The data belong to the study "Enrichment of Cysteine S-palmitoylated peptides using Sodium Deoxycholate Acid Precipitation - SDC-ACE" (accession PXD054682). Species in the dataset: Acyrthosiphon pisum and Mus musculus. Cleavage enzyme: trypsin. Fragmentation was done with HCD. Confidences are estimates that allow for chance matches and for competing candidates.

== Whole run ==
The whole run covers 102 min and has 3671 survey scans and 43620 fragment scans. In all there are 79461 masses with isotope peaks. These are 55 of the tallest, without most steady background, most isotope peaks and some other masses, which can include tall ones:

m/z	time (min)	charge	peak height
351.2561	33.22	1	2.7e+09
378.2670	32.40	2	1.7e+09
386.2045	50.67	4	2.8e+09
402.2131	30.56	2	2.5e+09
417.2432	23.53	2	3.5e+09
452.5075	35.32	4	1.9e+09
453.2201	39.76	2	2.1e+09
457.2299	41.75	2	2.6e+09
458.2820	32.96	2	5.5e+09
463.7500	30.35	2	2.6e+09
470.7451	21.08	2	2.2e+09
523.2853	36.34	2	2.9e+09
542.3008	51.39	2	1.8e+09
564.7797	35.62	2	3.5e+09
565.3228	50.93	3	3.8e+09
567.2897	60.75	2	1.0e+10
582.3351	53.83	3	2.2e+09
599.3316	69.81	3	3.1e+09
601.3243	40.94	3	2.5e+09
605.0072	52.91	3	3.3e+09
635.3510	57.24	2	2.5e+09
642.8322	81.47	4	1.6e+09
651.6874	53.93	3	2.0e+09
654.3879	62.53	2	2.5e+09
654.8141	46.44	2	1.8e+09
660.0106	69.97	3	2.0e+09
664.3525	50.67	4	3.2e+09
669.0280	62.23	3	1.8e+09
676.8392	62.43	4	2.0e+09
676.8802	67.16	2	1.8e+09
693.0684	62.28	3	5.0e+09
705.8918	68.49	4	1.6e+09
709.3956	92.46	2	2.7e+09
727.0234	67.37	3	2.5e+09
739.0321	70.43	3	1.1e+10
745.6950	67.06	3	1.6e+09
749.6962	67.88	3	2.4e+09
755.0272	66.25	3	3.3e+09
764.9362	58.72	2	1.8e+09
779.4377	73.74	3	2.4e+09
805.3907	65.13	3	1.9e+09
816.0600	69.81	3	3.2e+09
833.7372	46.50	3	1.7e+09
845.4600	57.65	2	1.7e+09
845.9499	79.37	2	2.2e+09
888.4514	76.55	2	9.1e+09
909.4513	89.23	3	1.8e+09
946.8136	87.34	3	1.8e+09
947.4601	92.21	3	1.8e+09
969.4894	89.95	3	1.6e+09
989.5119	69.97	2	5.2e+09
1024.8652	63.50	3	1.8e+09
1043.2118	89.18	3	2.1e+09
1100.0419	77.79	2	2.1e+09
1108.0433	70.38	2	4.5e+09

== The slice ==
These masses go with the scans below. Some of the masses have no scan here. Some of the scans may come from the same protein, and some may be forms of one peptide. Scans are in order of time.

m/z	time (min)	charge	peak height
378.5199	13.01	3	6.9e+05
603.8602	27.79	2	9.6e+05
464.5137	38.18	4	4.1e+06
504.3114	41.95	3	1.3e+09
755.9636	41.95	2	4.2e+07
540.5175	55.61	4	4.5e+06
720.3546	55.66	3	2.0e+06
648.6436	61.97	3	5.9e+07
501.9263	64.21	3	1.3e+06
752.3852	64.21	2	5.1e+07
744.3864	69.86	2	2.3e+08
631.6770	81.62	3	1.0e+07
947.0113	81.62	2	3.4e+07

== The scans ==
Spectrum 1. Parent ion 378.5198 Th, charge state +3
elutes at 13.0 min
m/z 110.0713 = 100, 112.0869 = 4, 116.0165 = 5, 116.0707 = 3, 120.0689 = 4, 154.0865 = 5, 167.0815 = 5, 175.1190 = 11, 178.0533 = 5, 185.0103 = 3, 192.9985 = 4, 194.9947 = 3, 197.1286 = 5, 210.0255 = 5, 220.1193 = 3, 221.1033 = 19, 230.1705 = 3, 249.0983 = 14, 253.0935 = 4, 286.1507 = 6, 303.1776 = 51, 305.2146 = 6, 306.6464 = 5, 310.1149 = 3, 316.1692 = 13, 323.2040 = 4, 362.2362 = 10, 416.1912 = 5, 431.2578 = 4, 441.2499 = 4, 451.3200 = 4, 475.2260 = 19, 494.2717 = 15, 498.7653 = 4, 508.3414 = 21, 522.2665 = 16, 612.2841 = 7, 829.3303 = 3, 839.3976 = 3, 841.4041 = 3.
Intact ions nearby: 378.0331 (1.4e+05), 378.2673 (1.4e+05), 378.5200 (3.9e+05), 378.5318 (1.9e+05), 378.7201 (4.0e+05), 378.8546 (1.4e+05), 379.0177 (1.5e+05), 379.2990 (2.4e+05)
Interpreted peaks: y1 (175.1190), y2 (303.1776), y4 (475.2260), y5 (612.2841), y5++ (306.6464), b1 (362.2362), b2 (522.2665), b5++ (416.1912), y2-NH3 (286.1507), a2 (494.2717), HGD internal (310.1149), Imm-H (110.0713), Imm-R-NH3 (112.0869), intact tag (305.2146)
Call: [+304.2071]-GC[+57.0215]HGDQR
Probability: 0.99
From: Villin-like protein (Vill, Q91YD6)

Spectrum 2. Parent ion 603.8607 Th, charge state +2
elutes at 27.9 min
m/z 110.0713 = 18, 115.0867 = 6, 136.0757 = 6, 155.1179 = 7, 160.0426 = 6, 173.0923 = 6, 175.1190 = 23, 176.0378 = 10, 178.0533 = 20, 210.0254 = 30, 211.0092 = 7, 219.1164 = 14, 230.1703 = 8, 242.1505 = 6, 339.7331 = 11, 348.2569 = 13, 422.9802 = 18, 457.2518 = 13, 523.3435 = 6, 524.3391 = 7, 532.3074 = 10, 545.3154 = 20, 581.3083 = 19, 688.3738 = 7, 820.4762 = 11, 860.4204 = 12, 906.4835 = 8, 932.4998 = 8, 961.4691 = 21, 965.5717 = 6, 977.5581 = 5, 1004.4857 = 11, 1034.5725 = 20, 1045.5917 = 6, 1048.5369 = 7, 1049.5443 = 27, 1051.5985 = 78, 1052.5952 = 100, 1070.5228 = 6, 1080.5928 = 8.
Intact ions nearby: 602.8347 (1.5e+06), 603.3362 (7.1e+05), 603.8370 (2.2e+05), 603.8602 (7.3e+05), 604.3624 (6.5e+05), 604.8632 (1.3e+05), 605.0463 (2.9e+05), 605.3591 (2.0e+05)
Interpreted peaks: y1 (175.1190), y6 (965.5717), b3 (242.1505), a2 (115.0867)
Call: AAVATDAK[+304.2071]R
Probability: 0.35
Other candidates: none of these (0.65)
From: Glutathione hydrolase 1 proenzyme (Ggt1, Q60928), if the peptide is right

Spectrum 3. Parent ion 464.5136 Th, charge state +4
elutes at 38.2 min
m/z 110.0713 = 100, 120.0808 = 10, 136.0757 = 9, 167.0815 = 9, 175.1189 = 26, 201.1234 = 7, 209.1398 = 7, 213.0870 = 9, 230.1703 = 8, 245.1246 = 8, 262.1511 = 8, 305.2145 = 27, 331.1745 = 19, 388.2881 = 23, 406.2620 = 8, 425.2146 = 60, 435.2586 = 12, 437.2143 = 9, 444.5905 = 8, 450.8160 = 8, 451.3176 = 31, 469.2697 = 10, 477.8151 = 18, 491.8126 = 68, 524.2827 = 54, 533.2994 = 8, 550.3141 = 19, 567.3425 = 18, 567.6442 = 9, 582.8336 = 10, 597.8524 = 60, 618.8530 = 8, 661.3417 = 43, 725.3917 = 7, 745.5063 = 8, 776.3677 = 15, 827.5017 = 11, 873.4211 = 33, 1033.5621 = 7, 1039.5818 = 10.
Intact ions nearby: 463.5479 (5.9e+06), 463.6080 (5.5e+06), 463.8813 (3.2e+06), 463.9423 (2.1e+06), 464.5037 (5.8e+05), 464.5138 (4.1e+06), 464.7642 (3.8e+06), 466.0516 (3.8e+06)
Interpreted peaks: y1 (175.1189), y2 (262.1511), y3 (425.2146), y4 (524.2827), y5 (661.3417), y5++ (331.1745), y6 (776.3677), y7 (873.4211), y7++ (437.2143), y10++ (725.3917), b1 (406.2620), b3 (550.3141), b4++ (491.8126), b6++ (597.8524), b7+++ (444.5905), y2-NH3 (245.1246), PD internal (213.0870), Imm-H (110.0713), Imm-Y (136.0757), intact tag (305.2145)
Call: [+304.2071]-TSGK[+304.2071]PDHVYSR
Probability: 0.99
From: Glutathione hydrolase 1 proenzyme (Ggt1, Q60928)

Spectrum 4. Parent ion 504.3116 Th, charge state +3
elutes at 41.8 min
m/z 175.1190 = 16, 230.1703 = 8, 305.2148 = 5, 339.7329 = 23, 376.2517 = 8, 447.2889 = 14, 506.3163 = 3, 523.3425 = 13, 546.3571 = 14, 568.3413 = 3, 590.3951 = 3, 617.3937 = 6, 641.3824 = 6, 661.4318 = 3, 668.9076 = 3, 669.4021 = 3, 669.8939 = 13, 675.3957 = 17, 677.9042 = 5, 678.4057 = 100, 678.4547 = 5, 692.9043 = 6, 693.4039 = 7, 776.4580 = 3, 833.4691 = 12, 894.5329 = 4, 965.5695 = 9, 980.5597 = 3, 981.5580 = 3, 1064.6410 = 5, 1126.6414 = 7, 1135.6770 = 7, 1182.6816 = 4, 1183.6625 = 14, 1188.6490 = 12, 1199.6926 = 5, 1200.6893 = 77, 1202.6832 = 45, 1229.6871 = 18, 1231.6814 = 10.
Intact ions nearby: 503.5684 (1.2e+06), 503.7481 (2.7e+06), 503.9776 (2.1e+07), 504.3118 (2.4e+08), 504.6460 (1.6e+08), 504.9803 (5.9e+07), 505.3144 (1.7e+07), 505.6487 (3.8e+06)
Interpreted peaks: y1 (175.1190), y3 (678.4547), y3++ (339.7329), y5 (894.5329), y6 (965.5695), y7 (1064.6410), y8 (1135.6770), y8++ (568.3413), b1 (376.2517), b2 (447.2889), b3 (546.3571), b4 (617.3937), b6 (833.4691), b8++ (668.9076), y2-NH3 (590.3951), y3-NH3 (661.4318), y4-NH3 (776.4580), intact tag (305.2148)
Call: [+304.2071]-AAVATDAK[+304.2071]R
Probability: 0.99
From: Glutathione hydrolase 1 proenzyme (Ggt1, Q60928)

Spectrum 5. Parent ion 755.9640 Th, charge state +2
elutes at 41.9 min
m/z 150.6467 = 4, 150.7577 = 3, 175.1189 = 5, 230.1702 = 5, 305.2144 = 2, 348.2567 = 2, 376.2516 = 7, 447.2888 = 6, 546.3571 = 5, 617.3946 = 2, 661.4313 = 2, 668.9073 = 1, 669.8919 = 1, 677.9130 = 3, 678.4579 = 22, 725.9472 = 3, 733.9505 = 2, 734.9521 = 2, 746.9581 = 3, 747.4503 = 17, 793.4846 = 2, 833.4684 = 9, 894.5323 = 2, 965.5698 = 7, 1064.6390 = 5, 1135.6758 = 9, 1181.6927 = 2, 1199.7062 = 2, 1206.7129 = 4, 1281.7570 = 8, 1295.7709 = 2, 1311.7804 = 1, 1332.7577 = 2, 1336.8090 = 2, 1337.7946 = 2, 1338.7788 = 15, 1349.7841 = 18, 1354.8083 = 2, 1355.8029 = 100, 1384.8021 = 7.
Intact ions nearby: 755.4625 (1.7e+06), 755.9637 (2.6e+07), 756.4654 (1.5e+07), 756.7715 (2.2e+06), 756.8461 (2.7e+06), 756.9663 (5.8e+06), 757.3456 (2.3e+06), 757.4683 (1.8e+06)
Same neutral mass as scan 4, at another charge and at about the same time. The peaks in common include scan 4's b6, b8++, y1, y3, y5, y6, y7 and y8.
Interpreted peaks: y1 (175.1189), y3 (678.4579), y4 (793.4846), y5 (894.5323), y6 (965.5698), y7 (1064.6390), y8 (1135.6758), b1 (376.2516), b2 (447.2888), b3 (546.3571), b4 (617.3946), b6 (833.4684), b8 (1336.8090), b8++ (668.9073), y3-NH3 (661.4313), a1 (348.2567), parent-H2O++ (746.9581), parent-NH3++ (747.4503), intact tag (305.2144)
Call: [+304.2071]-AAVATDAK[+304.2071]R
Probability: 0.99
From: Glutathione hydrolase 1 proenzyme (Ggt1, Q60928)

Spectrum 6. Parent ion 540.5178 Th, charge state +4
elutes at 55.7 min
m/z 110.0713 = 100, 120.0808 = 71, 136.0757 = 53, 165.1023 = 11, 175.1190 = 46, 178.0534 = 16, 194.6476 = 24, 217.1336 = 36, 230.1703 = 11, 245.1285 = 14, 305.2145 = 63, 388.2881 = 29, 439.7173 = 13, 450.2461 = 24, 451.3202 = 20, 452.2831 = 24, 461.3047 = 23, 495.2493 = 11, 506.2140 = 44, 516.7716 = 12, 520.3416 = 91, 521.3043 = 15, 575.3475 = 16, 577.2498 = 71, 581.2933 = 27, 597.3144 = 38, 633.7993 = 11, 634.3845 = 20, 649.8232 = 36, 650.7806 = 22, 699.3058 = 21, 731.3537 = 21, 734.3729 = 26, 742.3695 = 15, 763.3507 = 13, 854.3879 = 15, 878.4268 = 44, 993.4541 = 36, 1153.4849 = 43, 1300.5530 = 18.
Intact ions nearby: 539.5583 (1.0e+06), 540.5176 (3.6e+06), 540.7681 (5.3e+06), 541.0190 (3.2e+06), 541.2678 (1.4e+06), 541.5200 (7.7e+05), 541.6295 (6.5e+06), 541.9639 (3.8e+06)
Interpreted peaks: y1 (175.1190), y3 (450.2461), y4 (597.3144), y5 (734.3729), y7 (878.4268), y7++ (439.7173), y8 (993.4541), y9 (1153.4849), y9++ (577.2498), y10 (1300.5530), y10++ (650.7806), y11++ (699.3058), b2 (520.3416), b3 (634.3845), PF-CO internal (217.1336), PF internal (245.1285), Imm-H (110.0713), Imm-F (120.0808), intact tag (305.2145)
Call: SK[+304.2071]NQPFC[+57.0215]DGSHFFQR
Probability: 0.99
From: CDGSH iron-sulfur domain-containing protein 3, mitochondrial (Cisd3, B1AR13)

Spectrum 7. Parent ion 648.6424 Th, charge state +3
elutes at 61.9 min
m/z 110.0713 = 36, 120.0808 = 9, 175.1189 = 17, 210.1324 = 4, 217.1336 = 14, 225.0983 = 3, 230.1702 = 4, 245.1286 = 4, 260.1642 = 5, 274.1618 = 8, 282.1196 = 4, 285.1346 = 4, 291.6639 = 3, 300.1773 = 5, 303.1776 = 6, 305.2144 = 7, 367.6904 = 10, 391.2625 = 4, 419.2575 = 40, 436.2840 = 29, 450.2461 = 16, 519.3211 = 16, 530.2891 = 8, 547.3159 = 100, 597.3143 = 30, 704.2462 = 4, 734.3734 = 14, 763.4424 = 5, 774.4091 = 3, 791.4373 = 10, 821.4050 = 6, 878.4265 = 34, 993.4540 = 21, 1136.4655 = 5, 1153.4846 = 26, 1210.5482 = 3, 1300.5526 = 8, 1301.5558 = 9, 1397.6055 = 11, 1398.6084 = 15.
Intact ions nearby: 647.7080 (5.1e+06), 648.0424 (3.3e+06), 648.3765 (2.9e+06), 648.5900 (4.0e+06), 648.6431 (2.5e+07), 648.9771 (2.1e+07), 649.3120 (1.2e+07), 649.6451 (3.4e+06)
Against scan 6, the neutral mass is about 215.14 Da lighter. Shared peaks include scan 6's y1, y3, y4, y5, y7, y8, y9 and y10. Moved by the same mass: scan 6's b3 to 419.2575 (b1 here).
Interpreted peaks: y1 (175.1189), y2 (303.1776), y3 (450.2461), y4 (597.3143), y5 (734.3734), y5++ (367.6904), y6 (821.4050), y7 (878.4265), y8 (993.4540), y9 (1153.4846), y10 (1300.5526), y11 (1397.6055), b1 (419.2575), b2 (547.3159), b4 (791.4373), b8 (1210.5482), y9-NH3 (1136.4655), b2-NH3 (530.2891), b4-NH3 (774.4091), a1 (391.2625), a2 (519.3211), a4 (763.4424), PF-CO internal (217.1336), SH internal (225.0983), PF internal (245.1286), GSH internal (282.1196), HF internal (285.1346), Imm-H (110.0713), Imm-F (120.0808), intact tag (305.2144), y10 isotope (1301.5558), y11 isotope (1398.6084)
Call: [+304.2071]-NQPFC[+57.0215]DGSHFFQR
Probability: 0.99
From: CDGSH iron-sulfur domain-containing protein 3, mitochondrial (Cisd3, B1AR13)

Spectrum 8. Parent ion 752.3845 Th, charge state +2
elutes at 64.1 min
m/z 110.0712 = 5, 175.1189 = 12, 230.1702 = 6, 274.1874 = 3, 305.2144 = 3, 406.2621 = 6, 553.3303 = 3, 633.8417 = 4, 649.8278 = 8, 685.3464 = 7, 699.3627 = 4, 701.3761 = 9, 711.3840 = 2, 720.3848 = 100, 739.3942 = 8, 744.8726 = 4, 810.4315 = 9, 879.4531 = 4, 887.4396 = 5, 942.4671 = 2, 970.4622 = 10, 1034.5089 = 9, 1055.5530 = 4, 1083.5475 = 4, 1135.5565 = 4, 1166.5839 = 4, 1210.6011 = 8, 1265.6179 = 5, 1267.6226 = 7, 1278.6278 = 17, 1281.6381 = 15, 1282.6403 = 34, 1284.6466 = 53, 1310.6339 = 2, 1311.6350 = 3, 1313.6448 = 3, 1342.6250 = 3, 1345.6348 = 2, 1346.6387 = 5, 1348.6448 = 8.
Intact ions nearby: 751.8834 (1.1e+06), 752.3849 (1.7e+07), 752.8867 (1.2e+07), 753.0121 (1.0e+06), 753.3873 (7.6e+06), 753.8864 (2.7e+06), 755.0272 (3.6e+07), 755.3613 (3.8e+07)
Interpreted peaks: y1 (175.1189), y2 (274.1874), b1 (406.2621), b2 (553.3303), b4 (739.3942), b5 (810.4315), b6 (970.4622), b7 (1083.5475), y6-CH4SO (701.3761), y8-CH4SO (887.4396), y9-CH4SO (1034.5089), b8-CH4SO (1166.5839), b9-H2O (1311.6350), a6 (942.4671), a7 (1055.5530), parent-CH4SO++ (720.3848), intact tag (305.2144)
Call: [+304.2071]-TFGEAC[+57.0215]LM[+15.9949]VR
Probability: 0.90
From: Small ribosomal subunit protein mS29 (Dap3, Q9ER88)

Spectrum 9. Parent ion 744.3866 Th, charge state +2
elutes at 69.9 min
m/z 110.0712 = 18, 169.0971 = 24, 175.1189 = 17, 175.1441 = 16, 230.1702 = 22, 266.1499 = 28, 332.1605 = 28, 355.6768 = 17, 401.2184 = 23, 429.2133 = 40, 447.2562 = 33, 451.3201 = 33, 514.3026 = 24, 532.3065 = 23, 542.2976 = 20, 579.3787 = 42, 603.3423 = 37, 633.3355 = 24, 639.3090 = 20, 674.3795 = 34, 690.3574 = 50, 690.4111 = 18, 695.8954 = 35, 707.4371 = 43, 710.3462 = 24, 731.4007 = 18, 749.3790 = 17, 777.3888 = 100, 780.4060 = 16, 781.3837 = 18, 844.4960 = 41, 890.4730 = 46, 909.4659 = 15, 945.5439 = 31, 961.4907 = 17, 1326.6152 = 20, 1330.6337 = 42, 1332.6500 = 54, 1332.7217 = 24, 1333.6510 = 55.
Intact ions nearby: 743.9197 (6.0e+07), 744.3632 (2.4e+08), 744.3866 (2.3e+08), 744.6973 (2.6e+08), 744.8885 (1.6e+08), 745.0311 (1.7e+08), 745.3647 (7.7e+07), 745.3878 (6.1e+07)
Interpreted peaks: y1 (175.1189), y6 (749.3790)
Call: [+304.2071]-TFGEAC[+57.0215]LMVR
Probability: 0.60
Other candidates: none of these (0.40)
From: Small ribosomal subunit protein mS29 (Dap3, Q9ER88), if the peptide is right

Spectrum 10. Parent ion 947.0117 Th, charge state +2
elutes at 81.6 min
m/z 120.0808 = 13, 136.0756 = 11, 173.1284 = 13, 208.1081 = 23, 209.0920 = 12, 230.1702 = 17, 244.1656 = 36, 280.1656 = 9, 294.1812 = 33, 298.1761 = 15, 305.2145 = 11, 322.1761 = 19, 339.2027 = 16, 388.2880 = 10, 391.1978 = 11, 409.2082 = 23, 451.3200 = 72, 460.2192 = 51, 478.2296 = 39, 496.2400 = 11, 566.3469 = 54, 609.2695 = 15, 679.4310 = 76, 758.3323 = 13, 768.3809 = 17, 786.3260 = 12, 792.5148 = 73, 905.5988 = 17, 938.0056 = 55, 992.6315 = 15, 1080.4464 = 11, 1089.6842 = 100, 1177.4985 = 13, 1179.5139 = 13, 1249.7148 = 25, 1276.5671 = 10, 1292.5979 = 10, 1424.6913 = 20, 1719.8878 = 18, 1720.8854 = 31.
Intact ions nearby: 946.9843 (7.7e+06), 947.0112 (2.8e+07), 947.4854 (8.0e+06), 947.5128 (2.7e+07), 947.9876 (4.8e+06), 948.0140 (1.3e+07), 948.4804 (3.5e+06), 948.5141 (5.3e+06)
Interpreted peaks: y1 (451.3200), y2 (566.3469), y3 (679.4310), y4 (792.5148), y5 (905.5988), y6 (992.6315), y7 (1089.6842), y8 (1249.7148), b3 (339.2027), b2-H2O (208.1081), b2-NH3 (209.0920), b3-NH3 (322.1761), b4-NH3 (409.2082), b5-NH3 (496.2400), b7-H2O (786.3260), b13-H2O (1424.6913), parent-H2O++ (938.0056), PLS-H2O internal (280.1656), PLS internal (298.1761), intact tag (305.2145)
Call: QPLSSMC[+57.0215]PSIILDK[+304.2071]
Probability: 0.99
From: Glutathione hydrolase 1 proenzyme (Ggt1, Q60928)

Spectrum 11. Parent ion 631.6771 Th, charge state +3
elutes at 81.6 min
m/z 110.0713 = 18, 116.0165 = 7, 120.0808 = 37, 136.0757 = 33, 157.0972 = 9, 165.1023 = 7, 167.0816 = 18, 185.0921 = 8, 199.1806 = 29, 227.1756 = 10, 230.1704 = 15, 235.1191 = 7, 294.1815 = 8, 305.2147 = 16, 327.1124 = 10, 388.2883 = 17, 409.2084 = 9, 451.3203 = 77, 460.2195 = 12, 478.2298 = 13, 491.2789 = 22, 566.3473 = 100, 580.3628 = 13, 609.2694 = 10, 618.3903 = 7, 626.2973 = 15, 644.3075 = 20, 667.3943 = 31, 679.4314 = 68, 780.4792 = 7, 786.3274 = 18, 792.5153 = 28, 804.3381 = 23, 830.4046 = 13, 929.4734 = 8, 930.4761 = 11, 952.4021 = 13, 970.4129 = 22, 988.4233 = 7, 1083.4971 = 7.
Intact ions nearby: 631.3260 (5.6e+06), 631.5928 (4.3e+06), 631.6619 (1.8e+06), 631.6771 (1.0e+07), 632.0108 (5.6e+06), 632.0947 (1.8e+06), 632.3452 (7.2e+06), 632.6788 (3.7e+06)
The same neutral mass as scan 10, at another charge and at about the same time. Shared peaks include that scan's y1, y2, y3 and y4.
Interpreted peaks: y1 (451.3203), y2 (566.3473), y3 (679.4314), y4 (792.5153), b6 (644.3075), b7 (804.3381), b9 (988.4233), b4-NH3 (409.2084), b6-H2O (626.2973), b7-H2O (786.3274), b9-H2O (970.4129), b10-H2O (1083.4971), PS-CO internal (157.0972), PS-H2O internal (167.0816), PS internal (185.0921), II-CO internal (199.1806), II internal (227.1756), intact tag (305.2147)
Call: QPLSSMC[+57.0215]PSIILDK[+304.2071]
Probability: 0.99
From: Glutathione hydrolase 1 proenzyme (Ggt1, Q60928)

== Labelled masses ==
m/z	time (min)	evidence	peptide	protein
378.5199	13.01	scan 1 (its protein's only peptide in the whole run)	[+304.2071]-GC[+57.0215]HGDQR	Vill (rests on one peptide)
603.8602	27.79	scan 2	AAVATDAK[+304.2071]R (only a guess)	Ggt1, if the peptide is right
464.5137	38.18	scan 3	[+304.2071]-TSGK[+304.2071]PDHVYSR	Ggt1
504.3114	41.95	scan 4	[+304.2071]-AAVATDAK[+304.2071]R	Ggt1
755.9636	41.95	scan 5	[+304.2071]-AAVATDAK[+304.2071]R	Ggt1
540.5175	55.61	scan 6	SK[+304.2071]NQPFC[+57.0215]DGSHFFQR	Cisd3
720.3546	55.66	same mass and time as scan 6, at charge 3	SK[+304.2071]NQPFC[+57.0215]DGSHFFQR	Cisd3
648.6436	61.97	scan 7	[+304.2071]-NQPFC[+57.0215]DGSHFFQR	Cisd3
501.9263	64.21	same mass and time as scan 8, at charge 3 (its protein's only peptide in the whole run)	[+304.2071]-TFGEAC[+57.0215]LM[+15.9949]VR	Dap3 (rests on one peptide)
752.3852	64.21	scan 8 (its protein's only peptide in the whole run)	[+304.2071]-TFGEAC[+57.0215]LM[+15.9949]VR	Dap3 (rests on one peptide)
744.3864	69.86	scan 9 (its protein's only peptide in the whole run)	[+304.2071]-TFGEAC[+57.0215]LMVR (uncertain)	Dap3, if the peptide is right (rests on one peptide)
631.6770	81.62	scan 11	QPLSSMC[+57.0215]PSIILDK[+304.2071]	Ggt1
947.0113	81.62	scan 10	QPLSSMC[+57.0215]PSIILDK[+304.2071]	Ggt1

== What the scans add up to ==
- Scans 3, 4, 5, 10 and 11: 3 peptides of Glutathione hydrolase 1 proenzyme (Ggt1, Q60928). These scans cover residues 29-48 and 447-460 of its 568 residues. Scan 2 may belong here too.
- Scans 6 and 7: 2 peptides of CDGSH iron-sulfur domain-containing protein 3, mitochondrial (Cisd3, B1AR13). These scans cover residues 75-89 of its 137 residues.